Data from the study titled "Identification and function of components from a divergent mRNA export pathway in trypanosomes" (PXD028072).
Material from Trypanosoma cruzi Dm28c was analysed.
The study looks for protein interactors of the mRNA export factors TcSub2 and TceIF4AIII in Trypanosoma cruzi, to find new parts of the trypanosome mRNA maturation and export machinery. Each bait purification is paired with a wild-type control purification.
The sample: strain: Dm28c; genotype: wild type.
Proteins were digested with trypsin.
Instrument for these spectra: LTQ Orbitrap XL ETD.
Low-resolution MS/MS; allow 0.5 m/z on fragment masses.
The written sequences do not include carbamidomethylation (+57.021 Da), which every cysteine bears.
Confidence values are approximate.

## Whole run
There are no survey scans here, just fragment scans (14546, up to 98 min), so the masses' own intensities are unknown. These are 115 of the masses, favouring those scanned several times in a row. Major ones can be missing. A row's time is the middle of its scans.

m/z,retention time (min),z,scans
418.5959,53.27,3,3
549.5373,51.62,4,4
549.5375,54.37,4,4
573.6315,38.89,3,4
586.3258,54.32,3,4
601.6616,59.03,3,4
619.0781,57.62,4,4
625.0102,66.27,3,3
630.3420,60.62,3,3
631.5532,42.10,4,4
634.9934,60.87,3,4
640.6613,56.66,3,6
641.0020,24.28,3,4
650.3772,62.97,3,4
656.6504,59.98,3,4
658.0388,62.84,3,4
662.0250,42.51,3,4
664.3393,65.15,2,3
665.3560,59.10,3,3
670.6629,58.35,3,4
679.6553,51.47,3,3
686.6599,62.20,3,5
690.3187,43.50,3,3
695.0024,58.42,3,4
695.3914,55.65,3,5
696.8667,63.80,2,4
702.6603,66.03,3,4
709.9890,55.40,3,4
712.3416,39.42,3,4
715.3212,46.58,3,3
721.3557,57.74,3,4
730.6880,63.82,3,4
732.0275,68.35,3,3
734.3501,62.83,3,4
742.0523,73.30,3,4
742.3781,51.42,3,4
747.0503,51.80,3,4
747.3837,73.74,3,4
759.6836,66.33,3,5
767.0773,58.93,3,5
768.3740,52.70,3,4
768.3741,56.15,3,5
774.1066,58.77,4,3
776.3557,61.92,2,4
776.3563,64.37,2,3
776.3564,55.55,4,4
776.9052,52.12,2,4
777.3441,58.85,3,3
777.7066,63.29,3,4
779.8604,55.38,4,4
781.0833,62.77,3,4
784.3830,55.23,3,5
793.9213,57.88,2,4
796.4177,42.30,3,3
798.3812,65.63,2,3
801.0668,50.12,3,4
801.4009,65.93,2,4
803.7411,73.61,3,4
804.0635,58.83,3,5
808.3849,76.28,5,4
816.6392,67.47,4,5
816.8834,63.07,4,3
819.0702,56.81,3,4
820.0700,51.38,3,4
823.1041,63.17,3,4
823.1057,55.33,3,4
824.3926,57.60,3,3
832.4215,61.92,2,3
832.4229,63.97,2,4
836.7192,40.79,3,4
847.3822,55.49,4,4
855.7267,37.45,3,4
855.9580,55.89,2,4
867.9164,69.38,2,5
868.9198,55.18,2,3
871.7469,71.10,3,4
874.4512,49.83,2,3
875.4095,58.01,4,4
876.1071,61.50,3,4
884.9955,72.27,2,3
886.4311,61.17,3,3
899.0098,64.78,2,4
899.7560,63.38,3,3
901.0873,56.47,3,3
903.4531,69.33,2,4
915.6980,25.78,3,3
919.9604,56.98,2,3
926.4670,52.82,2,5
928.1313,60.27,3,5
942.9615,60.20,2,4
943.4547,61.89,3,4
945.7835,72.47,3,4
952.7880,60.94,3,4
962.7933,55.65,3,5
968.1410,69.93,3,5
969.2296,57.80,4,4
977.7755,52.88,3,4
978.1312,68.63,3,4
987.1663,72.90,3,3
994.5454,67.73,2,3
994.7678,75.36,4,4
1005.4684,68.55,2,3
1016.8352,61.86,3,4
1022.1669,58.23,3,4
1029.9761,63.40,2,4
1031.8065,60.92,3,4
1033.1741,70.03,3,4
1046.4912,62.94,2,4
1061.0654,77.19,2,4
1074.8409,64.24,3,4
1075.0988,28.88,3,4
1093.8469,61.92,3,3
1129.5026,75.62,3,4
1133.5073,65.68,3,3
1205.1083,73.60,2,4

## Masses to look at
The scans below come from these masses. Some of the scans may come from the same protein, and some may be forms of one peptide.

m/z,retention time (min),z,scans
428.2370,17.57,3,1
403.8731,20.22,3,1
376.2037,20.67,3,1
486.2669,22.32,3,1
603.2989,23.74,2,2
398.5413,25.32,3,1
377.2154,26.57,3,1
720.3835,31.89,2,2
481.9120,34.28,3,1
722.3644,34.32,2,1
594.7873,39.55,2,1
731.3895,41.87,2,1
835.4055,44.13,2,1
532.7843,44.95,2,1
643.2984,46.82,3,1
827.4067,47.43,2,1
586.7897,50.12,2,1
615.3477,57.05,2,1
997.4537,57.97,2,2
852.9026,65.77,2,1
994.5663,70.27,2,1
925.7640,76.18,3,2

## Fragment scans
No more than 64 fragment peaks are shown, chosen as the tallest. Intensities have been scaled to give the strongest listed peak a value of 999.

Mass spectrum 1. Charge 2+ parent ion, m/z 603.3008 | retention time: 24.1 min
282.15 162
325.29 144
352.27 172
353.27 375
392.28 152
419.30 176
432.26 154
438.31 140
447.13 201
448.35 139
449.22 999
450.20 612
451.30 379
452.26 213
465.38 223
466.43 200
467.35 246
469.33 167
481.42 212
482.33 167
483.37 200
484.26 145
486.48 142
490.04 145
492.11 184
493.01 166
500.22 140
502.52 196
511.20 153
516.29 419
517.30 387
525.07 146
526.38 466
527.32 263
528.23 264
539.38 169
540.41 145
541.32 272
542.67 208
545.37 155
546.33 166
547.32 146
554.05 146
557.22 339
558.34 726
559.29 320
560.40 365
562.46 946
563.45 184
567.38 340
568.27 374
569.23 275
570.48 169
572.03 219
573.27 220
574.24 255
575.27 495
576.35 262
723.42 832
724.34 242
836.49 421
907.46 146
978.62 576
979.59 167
Top candidate: QVAAINEM(ox)SAR
Estimated confidence: 0.99
Assigned peaks: [(723.42, "y6"), (836.49, "y7"), (907.46, "y8"), (978.62, "y9"), (490.04, "y9^2+"), (539.38, "y10^2+"), (483.37, "b5"), (282.15, "b3-17"), (352.27, "b4-18"), (465.38, "b5-18"), (724.34, "y6 13C"), (979.59, "y9 13C")]

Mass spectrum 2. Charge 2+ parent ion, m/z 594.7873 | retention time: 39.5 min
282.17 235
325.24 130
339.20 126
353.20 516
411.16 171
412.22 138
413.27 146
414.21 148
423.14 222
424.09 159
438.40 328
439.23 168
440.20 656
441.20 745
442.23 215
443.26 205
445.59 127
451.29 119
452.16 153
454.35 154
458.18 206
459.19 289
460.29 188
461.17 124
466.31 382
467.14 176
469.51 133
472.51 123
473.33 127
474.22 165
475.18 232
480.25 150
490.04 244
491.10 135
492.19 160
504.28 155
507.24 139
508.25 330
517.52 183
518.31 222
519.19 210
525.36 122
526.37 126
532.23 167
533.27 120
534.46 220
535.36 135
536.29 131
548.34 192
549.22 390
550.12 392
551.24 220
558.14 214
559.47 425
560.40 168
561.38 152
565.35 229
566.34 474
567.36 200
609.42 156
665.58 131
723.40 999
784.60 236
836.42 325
Relative to scan 1, this peptide measures about 17.03 Da lighter. Recurring here: scan 1's y6 and y7. Moved by the same mass: scan 1's b5 to 466.31.
Top candidate: (pyro)-QVAAINEM(ox)SAR
Estimated confidence: 0.99
Assigned peaks: [(480.25, "y4"), (609.42, "y5"), (723.40, "y6"), (836.42, "y7"), (454.35, "y8^2+"), (282.17, "b3"), (353.20, "b4"), (466.31, "b5"), (325.24, "a4")]

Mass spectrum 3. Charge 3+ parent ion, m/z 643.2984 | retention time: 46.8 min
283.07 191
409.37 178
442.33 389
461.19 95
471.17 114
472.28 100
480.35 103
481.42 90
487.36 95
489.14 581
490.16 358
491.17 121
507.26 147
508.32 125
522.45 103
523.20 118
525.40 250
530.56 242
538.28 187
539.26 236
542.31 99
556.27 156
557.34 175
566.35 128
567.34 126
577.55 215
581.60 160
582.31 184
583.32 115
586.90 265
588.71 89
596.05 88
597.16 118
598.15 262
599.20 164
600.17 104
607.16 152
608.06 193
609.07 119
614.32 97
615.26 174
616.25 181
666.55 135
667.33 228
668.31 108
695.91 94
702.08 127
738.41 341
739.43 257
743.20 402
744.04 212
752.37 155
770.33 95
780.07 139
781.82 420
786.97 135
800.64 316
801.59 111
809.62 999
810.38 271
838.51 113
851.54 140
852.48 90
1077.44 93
Top candidate: YFNTADHEVLAEEFSR
Estimated confidence: 0.99
Assigned peaks: [(409.37, "y3"), (538.28, "y4"), (667.33, "y5"), (738.41, "y6"), (851.54, "y7"), (666.55, "y11^2+"), (702.08, "y12^2+"), (752.37, "y13^2+"), (809.62, "y14^2+"), (597.16, "b5"), (1077.44, "b9"), (539.26, "b9^2+"), (596.05, "b10^2+"), (695.91, "b12^2+"), (800.64, "y14-18^2+"), (668.31, "y5 13C"), (852.48, "y7 13C")]

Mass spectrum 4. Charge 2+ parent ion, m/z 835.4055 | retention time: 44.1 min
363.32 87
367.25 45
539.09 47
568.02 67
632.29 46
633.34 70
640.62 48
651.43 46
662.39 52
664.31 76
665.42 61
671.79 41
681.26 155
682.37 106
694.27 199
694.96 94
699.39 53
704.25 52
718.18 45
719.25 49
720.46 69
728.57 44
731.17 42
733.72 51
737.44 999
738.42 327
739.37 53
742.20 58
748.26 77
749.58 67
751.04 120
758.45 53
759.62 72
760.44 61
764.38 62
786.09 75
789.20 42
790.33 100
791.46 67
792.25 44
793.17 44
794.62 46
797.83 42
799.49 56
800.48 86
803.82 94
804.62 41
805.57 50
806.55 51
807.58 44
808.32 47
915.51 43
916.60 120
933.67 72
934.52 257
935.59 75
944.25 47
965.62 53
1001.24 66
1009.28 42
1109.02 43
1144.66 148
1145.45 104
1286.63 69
Top candidate: AVITNGM(ox)MVPNYSTR
Estimated confidence: 0.50
Close rivals: AVITNGMM(ox)VPNYSTR, probability 0.40
The peaks do not settle the modification site.
Assigned peaks, taking the likeliest candidate: [(363.32, "y3"), (737.44, "y6"), (694.27, "y12^2+"), (933.67, "b9"), (1144.66, "b11"), (720.46, "y6-17"), (367.25, "b4-18"), (915.51, "b9-18"), (916.60, "b9-17"), (738.42, "y6 13C")]

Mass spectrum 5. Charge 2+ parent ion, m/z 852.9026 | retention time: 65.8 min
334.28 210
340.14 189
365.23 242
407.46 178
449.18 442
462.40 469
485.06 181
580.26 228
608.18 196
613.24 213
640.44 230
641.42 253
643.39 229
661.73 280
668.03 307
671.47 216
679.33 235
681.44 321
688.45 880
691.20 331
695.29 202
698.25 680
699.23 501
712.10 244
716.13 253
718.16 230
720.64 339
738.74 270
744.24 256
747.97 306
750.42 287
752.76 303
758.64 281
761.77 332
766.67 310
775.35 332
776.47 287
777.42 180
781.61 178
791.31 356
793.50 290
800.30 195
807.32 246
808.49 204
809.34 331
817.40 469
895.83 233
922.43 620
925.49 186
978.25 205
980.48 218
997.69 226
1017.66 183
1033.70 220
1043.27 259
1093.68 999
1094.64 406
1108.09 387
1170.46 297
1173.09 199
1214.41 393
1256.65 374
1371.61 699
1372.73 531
Top candidate: FWDYGNSFLLEASR
Estimated confidence: 0.99
Assigned peaks: [(462.40, "y4"), (688.45, "y6"), (922.43, "y8"), (1093.68, "y10"), (1256.65, "y11"), (1371.61, "y12"), (334.28, "b2"), (449.18, "b3"), (671.47, "y6-17"), (641.42, "a5"), (1094.64, "y10 13C")]

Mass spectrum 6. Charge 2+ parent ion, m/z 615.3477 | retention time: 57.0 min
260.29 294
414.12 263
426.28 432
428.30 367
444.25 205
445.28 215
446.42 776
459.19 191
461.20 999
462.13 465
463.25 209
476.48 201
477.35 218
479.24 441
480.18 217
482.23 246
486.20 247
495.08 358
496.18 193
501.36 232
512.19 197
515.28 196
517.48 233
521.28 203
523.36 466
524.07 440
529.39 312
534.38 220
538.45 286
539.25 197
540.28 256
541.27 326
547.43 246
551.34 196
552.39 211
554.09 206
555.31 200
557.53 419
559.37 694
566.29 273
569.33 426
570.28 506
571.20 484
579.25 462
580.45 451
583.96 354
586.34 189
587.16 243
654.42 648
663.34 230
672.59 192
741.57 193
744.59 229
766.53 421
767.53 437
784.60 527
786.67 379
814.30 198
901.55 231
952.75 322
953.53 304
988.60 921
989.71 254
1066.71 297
Top candidate: QISDNLLWIK
Estimated confidence: 0.99
Assigned peaks: [(260.29, "y2"), (446.42, "y3"), (559.37, "y4"), (672.59, "y5"), (786.67, "y6"), (901.55, "y7"), (988.60, "y8"), (495.08, "y8^2+"), (551.34, "y9^2+"), (444.25, "b4"), (784.60, "b7"), (428.30, "y3-18"), (426.28, "b4-18"), (540.28, "b5-18"), (766.53, "b7-18"), (1066.71, "b9-17"), (989.71, "y8 13C")]

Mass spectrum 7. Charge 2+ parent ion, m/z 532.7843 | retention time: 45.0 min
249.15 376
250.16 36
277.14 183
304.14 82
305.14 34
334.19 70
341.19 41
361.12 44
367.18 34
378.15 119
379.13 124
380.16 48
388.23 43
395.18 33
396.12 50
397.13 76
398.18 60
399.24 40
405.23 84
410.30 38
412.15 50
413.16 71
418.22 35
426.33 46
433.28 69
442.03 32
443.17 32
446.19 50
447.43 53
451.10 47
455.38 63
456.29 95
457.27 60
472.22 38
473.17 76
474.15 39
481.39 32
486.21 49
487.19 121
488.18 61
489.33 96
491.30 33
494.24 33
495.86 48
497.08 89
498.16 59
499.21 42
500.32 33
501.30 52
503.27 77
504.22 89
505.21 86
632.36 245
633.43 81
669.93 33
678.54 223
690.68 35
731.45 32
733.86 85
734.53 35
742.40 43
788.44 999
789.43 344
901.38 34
Top candidate: YLGVEDLAGK
Estimated confidence: 0.99
Assigned peaks: [(388.23, "y4"), (503.27, "y5"), (632.36, "y6"), (731.45, "y7"), (788.44, "y8"), (277.14, "b2"), (334.19, "b3"), (433.28, "b4"), (249.15, "a2"), (405.23, "a4"), (633.43, "y6 13C"), (789.43, "y8 13C")]

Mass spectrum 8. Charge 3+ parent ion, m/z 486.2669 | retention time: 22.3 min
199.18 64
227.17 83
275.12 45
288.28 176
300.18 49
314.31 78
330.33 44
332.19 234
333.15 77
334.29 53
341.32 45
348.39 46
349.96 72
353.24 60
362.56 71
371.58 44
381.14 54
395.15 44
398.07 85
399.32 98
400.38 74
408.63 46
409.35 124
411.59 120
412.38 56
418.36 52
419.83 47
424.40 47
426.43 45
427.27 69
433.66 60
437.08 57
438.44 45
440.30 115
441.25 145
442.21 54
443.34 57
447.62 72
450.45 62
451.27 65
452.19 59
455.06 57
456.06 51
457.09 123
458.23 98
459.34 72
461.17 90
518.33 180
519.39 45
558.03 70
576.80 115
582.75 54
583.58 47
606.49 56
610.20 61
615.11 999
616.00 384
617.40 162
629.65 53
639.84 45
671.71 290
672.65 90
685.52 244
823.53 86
Top candidate: QAGENKLVVGSQAR
Estimated confidence: 0.90
Assigned peaks: [(461.17, "y4"), (518.33, "y5"), (617.40, "y6"), (519.39, "y5 13C")]

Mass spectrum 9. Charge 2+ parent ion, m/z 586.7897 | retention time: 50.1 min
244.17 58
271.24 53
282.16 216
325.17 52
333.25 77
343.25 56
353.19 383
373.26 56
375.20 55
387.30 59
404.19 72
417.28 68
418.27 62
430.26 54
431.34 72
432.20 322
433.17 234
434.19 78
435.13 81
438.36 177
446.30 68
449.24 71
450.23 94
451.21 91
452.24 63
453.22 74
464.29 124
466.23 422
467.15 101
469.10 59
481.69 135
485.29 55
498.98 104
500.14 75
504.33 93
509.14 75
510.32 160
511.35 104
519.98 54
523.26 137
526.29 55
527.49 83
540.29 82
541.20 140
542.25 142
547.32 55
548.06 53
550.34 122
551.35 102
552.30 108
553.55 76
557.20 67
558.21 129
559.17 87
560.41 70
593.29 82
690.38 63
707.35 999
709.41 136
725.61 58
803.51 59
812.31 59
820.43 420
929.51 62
Compared with scan 2, this peptide measures about 16.00 Da lighter. Recurring here: that scan's b3, b4 and b5. Shifted by that mass: that scan's y4 to 464.29, y5 to 593.29, y6 to 707.35, y7 to 820.43.
Top candidate: (pyro)-QVAAINEMSAR
Estimated confidence: 0.99
Assigned peaks: [(333.25, "y3"), (464.29, "y4"), (593.29, "y5"), (707.35, "y6"), (820.43, "y7"), (481.69, "y9^2+"), (282.16, "b3"), (353.19, "b4"), (466.23, "b5"), (709.41, "b7"), (690.38, "y6-17"), (449.24, "b5-17"), (325.17, "a4"), (552.30, "a6"), (467.15, "b5 13C")]

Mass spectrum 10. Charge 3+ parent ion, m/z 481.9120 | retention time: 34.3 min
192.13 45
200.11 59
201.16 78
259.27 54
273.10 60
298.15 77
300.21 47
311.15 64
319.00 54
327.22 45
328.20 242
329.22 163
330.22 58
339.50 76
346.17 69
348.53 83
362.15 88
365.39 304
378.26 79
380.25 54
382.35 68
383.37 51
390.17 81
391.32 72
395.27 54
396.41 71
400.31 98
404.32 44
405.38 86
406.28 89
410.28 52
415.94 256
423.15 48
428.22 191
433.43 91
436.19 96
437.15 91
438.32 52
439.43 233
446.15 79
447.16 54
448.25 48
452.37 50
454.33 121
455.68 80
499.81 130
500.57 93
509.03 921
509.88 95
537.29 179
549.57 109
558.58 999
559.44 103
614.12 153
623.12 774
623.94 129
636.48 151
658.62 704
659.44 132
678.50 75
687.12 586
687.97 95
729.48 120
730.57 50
Top candidate: AGAEVWTPDDKVR
Estimated confidence: 0.99
Assigned peaks: [(729.48, "y6"), (365.39, "y6^2+"), (509.03, "y8^2+"), (558.58, "y9^2+"), (623.12, "y10^2+"), (658.62, "y11^2+"), (439.43, "y11^3+"), (687.12, "y12^2+"), (200.11, "b3"), (428.22, "b5"), (311.15, "b4-18"), (415.94, "y7^2+ or y10^3+"), (730.57, "y6 13C")]

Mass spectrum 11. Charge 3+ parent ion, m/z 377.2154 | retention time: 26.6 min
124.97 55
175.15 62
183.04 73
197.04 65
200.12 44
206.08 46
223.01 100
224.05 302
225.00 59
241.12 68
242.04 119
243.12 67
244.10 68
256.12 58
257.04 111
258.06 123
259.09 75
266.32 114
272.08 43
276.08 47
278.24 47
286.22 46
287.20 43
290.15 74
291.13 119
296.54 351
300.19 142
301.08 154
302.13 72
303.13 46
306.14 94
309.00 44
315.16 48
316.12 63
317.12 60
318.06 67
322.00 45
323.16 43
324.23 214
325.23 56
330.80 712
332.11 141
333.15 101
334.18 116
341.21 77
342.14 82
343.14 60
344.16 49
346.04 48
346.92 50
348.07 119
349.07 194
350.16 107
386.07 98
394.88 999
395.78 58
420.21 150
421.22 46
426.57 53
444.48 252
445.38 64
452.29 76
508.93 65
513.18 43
Top candidate: ELVQESLRR
Estimated confidence: 0.98
Assigned peaks: [(175.15, "y1"), (266.32, "y4^2+"), (330.80, "y5^2+"), (394.88, "y6^2+"), (296.54, "y7^3+"), (342.14, "b3"), (300.19, "b5^2+"), (324.23, "b3-18"), (444.48, "y7^2+ or y3")]

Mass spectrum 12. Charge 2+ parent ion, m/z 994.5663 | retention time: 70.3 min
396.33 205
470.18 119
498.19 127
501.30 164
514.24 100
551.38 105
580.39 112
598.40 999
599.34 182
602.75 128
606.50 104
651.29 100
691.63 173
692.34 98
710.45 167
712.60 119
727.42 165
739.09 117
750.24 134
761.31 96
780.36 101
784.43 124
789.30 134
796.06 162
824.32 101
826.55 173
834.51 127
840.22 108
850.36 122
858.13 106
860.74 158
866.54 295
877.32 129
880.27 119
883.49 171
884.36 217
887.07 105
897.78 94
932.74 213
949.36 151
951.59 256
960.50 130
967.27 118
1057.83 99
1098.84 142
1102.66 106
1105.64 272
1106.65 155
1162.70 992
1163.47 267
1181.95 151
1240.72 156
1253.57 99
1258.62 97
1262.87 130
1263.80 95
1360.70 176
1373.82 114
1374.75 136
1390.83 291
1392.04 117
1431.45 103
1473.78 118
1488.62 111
Top candidate: NVLTSLVVGIPSPLPPPCK
Estimated confidence: 0.90
Assigned peaks: [(501.30, "y4"), (598.40, "y5"), (1105.64, "y10"), (1162.70, "y11"), (1360.70, "y13"), (1473.78, "y14"), (727.42, "b7"), (826.55, "b8"), (883.49, "b9"), (1390.83, "b14"), (580.39, "y5-18"), (498.19, "b5-17"), (710.45, "b7-17"), (866.54, "b9-17"), (1373.82, "b14-17"), (599.34, "y5 13C"), (1106.65, "y10 13C")]

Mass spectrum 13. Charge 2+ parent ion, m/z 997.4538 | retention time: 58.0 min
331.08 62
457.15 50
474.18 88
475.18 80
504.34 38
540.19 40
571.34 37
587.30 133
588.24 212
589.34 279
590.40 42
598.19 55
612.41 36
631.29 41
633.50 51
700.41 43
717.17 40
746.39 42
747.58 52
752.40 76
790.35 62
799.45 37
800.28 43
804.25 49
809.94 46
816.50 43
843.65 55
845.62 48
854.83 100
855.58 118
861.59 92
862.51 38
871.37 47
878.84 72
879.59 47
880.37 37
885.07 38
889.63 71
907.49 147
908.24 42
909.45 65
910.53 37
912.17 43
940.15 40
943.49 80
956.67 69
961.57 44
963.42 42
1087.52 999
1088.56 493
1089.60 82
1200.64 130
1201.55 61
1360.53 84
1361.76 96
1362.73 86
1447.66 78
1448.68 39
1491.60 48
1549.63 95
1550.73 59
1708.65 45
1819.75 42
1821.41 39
Top candidate: WVCTSCLPEDLELTDR
Estimated confidence: 0.99
Assigned peaks: [(504.34, "y4"), (633.50, "y5"), (746.39, "y6"), (861.59, "y7"), (1087.52, "y9"), (1200.64, "y10"), (1360.53, "y11"), (1447.66, "y12"), (1708.65, "y14"), (854.83, "y14^2+"), (907.49, "b7"), (1361.76, "b11"), (1819.75, "b15"), (879.59, "a7"), (862.51, "y7 13C"), (1088.56, "y9 13C"), (1201.55, "y10 13C"), (1362.73, "b11 13C"), (1448.68, "y12 13C")]

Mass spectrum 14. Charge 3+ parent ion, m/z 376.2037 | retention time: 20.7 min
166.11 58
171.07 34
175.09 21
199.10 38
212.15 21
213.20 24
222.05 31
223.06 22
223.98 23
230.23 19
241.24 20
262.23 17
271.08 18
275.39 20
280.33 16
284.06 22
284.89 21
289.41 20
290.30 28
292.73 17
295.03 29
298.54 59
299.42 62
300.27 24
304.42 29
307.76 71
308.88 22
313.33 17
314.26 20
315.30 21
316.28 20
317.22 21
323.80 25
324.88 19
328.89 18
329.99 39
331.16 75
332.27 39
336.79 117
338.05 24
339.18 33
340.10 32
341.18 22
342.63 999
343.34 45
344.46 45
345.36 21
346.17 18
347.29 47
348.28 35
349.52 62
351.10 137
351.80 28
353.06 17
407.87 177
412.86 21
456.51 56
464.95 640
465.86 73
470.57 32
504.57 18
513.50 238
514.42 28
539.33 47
Top candidate: TPNLSPADRR
Estimated confidence: 0.99
Assigned peaks: [(175.09, "y1"), (331.16, "y2"), (351.10, "y6^2+"), (407.87, "y7^2+"), (464.95, "y8^2+"), (513.50, "y9^2+"), (342.63, "y9^3+"), (199.10, "b2"), (336.79, "y9-18^3+")]

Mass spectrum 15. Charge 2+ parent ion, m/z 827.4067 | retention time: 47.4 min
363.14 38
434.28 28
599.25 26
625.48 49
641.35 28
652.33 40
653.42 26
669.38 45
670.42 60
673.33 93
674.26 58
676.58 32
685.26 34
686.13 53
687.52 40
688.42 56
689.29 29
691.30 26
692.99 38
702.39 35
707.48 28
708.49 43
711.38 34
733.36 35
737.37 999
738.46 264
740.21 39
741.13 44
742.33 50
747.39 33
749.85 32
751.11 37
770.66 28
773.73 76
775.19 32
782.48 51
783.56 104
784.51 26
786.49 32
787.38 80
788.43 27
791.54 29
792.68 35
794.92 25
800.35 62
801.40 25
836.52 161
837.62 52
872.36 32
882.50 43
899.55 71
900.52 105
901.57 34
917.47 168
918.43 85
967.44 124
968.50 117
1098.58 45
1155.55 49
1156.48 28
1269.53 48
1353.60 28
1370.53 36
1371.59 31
Top candidate: AVITNGMMVPNYSTR
Estimated confidence: 0.99
Assigned peaks: [(363.14, "y3"), (737.37, "y6"), (836.52, "y7"), (967.44, "y8"), (1098.58, "y9"), (1155.55, "y10"), (1269.53, "y11"), (1370.53, "y12"), (742.33, "y13^2+"), (917.47, "b9"), (1353.60, "y12-17"), (669.38, "b7-18"), (670.42, "b7-17"), (800.35, "b8-18"), (899.55, "b9-18"), (900.52, "b9-17"), (738.46, "y6 13C"), (837.62, "y7 13C"), (901.57, "b9-17 13C"), (918.43, "b9 13C"), (1156.48, "y10 13C"), (1371.59, "y12 13C")]

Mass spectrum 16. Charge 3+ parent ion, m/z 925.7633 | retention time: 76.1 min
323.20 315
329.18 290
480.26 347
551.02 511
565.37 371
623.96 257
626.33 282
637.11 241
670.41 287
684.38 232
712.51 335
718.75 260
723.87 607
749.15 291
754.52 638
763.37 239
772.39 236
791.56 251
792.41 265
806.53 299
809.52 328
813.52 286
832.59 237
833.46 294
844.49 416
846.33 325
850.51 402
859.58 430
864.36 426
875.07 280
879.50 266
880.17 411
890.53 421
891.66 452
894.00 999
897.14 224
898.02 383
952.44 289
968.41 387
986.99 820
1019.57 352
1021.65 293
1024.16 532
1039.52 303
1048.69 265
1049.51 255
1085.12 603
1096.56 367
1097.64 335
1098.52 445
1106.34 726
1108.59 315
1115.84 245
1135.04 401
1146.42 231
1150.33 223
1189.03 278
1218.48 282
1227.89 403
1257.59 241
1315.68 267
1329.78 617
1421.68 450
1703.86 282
Top candidate: ETSDLYDGSSLTADMAVQNVIGDAFR
Estimated confidence: 0.60
Close rivals: something unlisted, probability 0.40
Assigned peaks: [(565.37, "y5"), (891.66, "y8"), (1019.57, "y9"), (718.75, "y13^2+"), (1115.84, "y21^2+"), (968.41, "b9"), (1106.34, "b21^2+"), (1227.89, "b24^2+"), (1703.86, "y16-17")]

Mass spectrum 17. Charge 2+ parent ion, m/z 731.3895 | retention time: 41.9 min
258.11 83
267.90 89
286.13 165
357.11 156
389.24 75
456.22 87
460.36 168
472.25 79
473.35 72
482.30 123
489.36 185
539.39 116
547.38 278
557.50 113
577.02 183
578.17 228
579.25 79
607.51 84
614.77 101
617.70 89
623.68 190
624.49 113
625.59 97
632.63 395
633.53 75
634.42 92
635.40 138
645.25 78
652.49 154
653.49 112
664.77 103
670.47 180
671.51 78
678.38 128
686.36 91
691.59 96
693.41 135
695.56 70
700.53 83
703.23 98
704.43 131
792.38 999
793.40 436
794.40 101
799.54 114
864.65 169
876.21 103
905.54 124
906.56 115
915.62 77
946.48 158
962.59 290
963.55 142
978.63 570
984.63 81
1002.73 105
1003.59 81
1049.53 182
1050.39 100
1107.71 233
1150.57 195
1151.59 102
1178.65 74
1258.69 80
Top candidate: VVLTSGLGGMSGAQGK
Estimated confidence: 0.99
Assigned peaks: [(460.36, "y5"), (547.38, "y6"), (678.38, "y7"), (792.38, "y9"), (905.54, "y10"), (962.59, "y11"), (1049.53, "y12"), (1150.57, "y13"), (632.63, "y14^2+"), (557.50, "b6"), (670.47, "b7"), (915.62, "b10"), (1002.73, "b11"), (1258.69, "b14"), (482.30, "b5-18"), (539.39, "b6-18"), (652.49, "b7-18"), (984.63, "b11-18"), (472.25, "a5"), (671.51, "b7 13C"), (793.40, "y9 13C"), (963.55, "y11 13C"), (1003.59, "b11 13C"), (1050.39, "y12 13C"), (1151.59, "y13 13C")]

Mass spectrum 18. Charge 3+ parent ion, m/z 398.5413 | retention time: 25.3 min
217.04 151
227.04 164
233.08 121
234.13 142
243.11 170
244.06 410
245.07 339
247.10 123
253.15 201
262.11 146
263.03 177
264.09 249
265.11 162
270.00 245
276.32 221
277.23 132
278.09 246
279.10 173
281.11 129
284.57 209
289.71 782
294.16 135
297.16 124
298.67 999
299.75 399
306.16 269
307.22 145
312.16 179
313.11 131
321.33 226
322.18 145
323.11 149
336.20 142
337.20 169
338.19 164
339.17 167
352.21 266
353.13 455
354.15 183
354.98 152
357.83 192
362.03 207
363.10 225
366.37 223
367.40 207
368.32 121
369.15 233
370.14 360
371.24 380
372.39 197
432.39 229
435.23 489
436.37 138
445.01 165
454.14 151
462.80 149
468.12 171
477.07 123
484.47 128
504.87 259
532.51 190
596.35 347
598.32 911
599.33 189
Top candidate: LRPTQYEMR
Estimated confidence: 0.95
Assigned peaks: [(306.16, "y2"), (435.23, "y3"), (598.32, "y4"), (462.80, "y7^2+"), (596.35, "b5"), (298.67, "b5^2+"), (253.15, "b2-17"), (436.37, "y3 13C"), (599.33, "y4 13C")]

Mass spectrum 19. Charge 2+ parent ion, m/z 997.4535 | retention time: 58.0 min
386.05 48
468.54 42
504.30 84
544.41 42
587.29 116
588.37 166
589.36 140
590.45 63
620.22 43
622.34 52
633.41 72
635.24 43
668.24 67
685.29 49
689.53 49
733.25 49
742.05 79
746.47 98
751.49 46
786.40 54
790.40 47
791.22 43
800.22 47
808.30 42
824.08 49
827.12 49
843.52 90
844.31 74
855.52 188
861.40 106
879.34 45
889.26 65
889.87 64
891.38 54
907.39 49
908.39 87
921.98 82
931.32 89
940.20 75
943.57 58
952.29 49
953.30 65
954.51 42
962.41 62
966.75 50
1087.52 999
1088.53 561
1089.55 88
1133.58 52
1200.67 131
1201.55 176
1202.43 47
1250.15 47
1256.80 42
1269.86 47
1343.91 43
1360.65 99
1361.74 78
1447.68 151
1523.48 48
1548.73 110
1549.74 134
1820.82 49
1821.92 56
The same precursor as scan 13 and at about the same time. Shared peaks include that scan's y4, y5, y6, y7, y9, y10, y11 and y12.
Top candidate: WVCTSCLPEDLELTDR
Estimated confidence: 0.99
Assigned peaks: [(504.30, "y4"), (633.41, "y5"), (746.47, "y6"), (861.40, "y7"), (1087.52, "y9"), (544.41, "y9^2+"), (1200.67, "y10"), (1360.65, "y11"), (1447.68, "y12"), (1548.73, "y13"), (907.39, "b7"), (1133.58, "b9"), (843.52, "y7-18"), (889.26, "b7-18"), (879.34, "a7"), (1088.53, "y9 13C")]

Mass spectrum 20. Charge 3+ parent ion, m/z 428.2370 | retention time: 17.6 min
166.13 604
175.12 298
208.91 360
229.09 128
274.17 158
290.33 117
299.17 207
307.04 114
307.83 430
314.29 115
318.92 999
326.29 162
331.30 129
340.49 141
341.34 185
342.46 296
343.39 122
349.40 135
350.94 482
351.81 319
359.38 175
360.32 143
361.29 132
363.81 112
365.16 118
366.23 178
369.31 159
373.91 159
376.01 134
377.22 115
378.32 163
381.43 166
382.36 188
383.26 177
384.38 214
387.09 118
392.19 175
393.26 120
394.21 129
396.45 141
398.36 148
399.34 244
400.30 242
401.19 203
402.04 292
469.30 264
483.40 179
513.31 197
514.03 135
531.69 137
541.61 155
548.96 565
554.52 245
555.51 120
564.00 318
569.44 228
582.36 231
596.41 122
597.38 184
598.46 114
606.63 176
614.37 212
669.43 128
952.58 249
Relative to scan 14, this peptide measures about 156.10 Da heavier. Shared peaks include that scan's y1, y2, y6^2+ and y9^2+.
Top candidate: RTPNLSPADRR
Estimated confidence: 0.99
Assigned peaks: [(175.12, "y1"), (331.30, "y2"), (166.13, "y2^2+"), (614.37, "y5"), (307.83, "y5^2+"), (350.94, "y6^2+"), (513.31, "y9^2+"), (564.00, "y10^2+"), (469.30, "b4"), (582.36, "b5"), (669.43, "b6"), (952.58, "b9")]

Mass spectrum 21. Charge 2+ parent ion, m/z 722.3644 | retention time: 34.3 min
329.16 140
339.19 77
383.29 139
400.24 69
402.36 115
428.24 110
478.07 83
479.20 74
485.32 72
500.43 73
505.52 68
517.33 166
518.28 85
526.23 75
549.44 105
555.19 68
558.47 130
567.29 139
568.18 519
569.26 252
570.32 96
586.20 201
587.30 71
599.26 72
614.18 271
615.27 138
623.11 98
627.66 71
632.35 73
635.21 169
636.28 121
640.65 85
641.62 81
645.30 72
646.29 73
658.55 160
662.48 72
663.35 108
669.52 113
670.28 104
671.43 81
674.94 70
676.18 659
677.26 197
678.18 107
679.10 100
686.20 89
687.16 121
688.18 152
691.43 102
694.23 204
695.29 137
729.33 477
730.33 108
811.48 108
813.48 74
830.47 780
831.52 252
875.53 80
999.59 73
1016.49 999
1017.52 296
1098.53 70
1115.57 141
The same neutral mass as scan 10, at another charge and at about the same time. Shared peaks include scan 10's b5, y6, y9^2+ and y11^2+.
Top candidate: AGAEVWTPDDKVR
Estimated confidence: 0.99
Assigned peaks: [(402.36, "y3"), (517.33, "y4"), (632.35, "y5"), (729.33, "y6"), (830.47, "y7"), (1016.49, "y8"), (1115.57, "y9"), (558.47, "y9^2+"), (658.55, "y11^2+"), (329.16, "b4"), (428.24, "b5"), (614.18, "b6"), (813.48, "y7-17"), (999.59, "y8-17"), (1098.53, "y9-17"), (400.24, "a5"), (730.33, "y6 13C"), (831.52, "y7 13C"), (1017.52, "y8 13C")]

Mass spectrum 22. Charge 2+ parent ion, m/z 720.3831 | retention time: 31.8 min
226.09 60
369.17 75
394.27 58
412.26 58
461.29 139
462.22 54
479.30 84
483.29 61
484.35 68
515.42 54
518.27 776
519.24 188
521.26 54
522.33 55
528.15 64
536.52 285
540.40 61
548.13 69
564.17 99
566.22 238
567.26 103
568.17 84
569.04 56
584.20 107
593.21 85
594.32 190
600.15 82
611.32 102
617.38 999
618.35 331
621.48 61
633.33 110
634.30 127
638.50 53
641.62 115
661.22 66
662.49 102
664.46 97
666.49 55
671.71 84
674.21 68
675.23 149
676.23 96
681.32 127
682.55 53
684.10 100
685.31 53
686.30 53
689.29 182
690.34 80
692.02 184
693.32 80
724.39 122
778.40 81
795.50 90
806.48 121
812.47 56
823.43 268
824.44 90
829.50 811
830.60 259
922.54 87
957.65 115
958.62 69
Relative to scan 8, the neutral mass is about 17.03 Da lighter. The peaks in common include that scan's y4, y5 and y6.
Top candidate: (pyro)-QAGENKLVVGSQAR
Estimated confidence: 0.99
Assigned peaks: [(461.29, "y4"), (518.27, "y5"), (617.38, "y6"), (829.50, "y8"), (957.65, "y9"), (479.30, "y9^2+"), (536.52, "y10^2+"), (369.17, "b4"), (483.29, "b5"), (611.32, "b6"), (724.39, "b7"), (823.43, "b8"), (922.54, "b9"), (812.47, "y8-17"), (593.21, "b6-18"), (594.32, "b6-17"), (806.48, "b8-17"), (795.50, "a8"), (462.22, "y4 13C"), (519.24, "y5 13C"), (618.35, "y6 13C"), (824.44, "b8 13C"), (830.60, "y8 13C"), (958.62, "y9 13C")]

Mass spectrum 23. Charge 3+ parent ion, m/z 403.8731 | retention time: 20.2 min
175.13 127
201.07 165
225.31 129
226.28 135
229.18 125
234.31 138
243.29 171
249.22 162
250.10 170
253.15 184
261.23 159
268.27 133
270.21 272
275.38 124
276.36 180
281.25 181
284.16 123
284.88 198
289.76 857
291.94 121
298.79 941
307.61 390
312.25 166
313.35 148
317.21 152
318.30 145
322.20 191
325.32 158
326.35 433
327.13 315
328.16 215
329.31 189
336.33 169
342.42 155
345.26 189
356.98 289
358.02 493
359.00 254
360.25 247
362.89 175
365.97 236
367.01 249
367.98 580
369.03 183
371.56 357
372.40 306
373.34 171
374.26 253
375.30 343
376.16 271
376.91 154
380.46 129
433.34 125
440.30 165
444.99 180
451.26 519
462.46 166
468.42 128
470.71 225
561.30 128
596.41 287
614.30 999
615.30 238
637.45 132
Relative to scan 18, this peptide measures about 16.00 Da heavier. Recurring here: scan 18's b5 and b5^2+. Moved by the same mass, divided by the ion's charge: scan 18's y2 to 322.20, y3 to 451.26, y4 to 614.30, y7^2+ to 470.71.
Top candidate: LRPTQYEM(ox)R
Estimated confidence: 0.99
Assigned peaks: [(175.13, "y1"), (322.20, "y2"), (451.26, "y3"), (614.30, "y4"), (307.61, "y4^2+"), (470.71, "y7^2+"), (270.21, "b2"), (468.42, "b4"), (596.41, "b5"), (298.79, "b5^2+"), (380.46, "b6^2+"), (444.99, "b7^2+"), (253.15, "b2-17"), (615.30, "y4 13C")]

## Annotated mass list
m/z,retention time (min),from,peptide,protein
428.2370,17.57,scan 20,RTPNLSPADRR,urocanate hydratase (A0A2V2VR98)
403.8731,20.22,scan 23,LRPTQYEM(ox)R,urocanate hydratase (A0A2V2VR98)
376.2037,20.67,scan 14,TPNLSPADRR,urocanate hydratase (A0A2V2VR98)
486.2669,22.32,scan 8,QAGENKLVVGSQAR,urocanate hydratase (A0A2V2VR98)
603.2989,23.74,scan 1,QVAAINEM(ox)SAR,urocanate hydratase (A0A2V2VR98)
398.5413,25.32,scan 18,LRPTQYEMR,urocanate hydratase (A0A2V2VR98)
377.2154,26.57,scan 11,ELVQESLRR,urocanate hydratase (A0A2V2VR98)
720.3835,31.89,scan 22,(pyro)-QAGENKLVVGSQAR,urocanate hydratase (A0A2V2VR98)
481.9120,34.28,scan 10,AGAEVWTPDDKVR,urocanate hydratase (A0A2V2VR98)
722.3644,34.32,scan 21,AGAEVWTPDDKVR,urocanate hydratase (A0A2V2VR98)
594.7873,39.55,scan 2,(pyro)-QVAAINEM(ox)SAR,urocanate hydratase (A0A2V2VR98)
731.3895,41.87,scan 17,VVLTSGLGGMSGAQGK,urocanate hydratase (A0A2V2VR98)
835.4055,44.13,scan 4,AVITNGM(ox)MVPNYSTR (site uncertain),urocanate hydratase (A0A2V2VR98)
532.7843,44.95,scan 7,YLGVEDLAGK,urocanate hydratase (A0A2V2VR98)
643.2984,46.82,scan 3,YFNTADHEVLAEEFSR,urocanate hydratase (A0A2V2VR98)
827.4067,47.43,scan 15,AVITNGMMVPNYSTR,urocanate hydratase (A0A2V2VR98)
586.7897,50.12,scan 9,(pyro)-QVAAINEMSAR,urocanate hydratase (A0A2V2VR98)
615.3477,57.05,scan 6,QISDNLLWIK,urocanate hydratase (A0A2V2VR98)
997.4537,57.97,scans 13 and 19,WVCTSCLPEDLELTDR,urocanate hydratase (A0A2V2VR98)
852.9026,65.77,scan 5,FWDYGNSFLLEASR,urocanate hydratase (A0A2V2VR98)
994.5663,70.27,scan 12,NVLTSLVVGIPSPLPPPCK,urocanate hydratase (A0A2V2VR98)
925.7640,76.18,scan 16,ETSDLYDGSSLTADMAVQNVIGDAFR (uncertain),"urocanate hydratase (A0A2V2VR98), if the peptide is right"

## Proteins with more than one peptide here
- Scans 1, 2, 3, 4, 5, 6, 7, 8, 9, 10, 11, 12, 13, 14, 15, 17, 18, 19, 20, 21, 22 and 23: 15 peptides of urocanate hydratase (C4B63_11g40, A0A2V2VR98). These scans cover residues 6-24, 36-46, 55-70, 83-91, 179-193, 238-263, 378-397, 401-427, 455-470 and 490-513 of its 675 residues. Scan 16 may belong here too.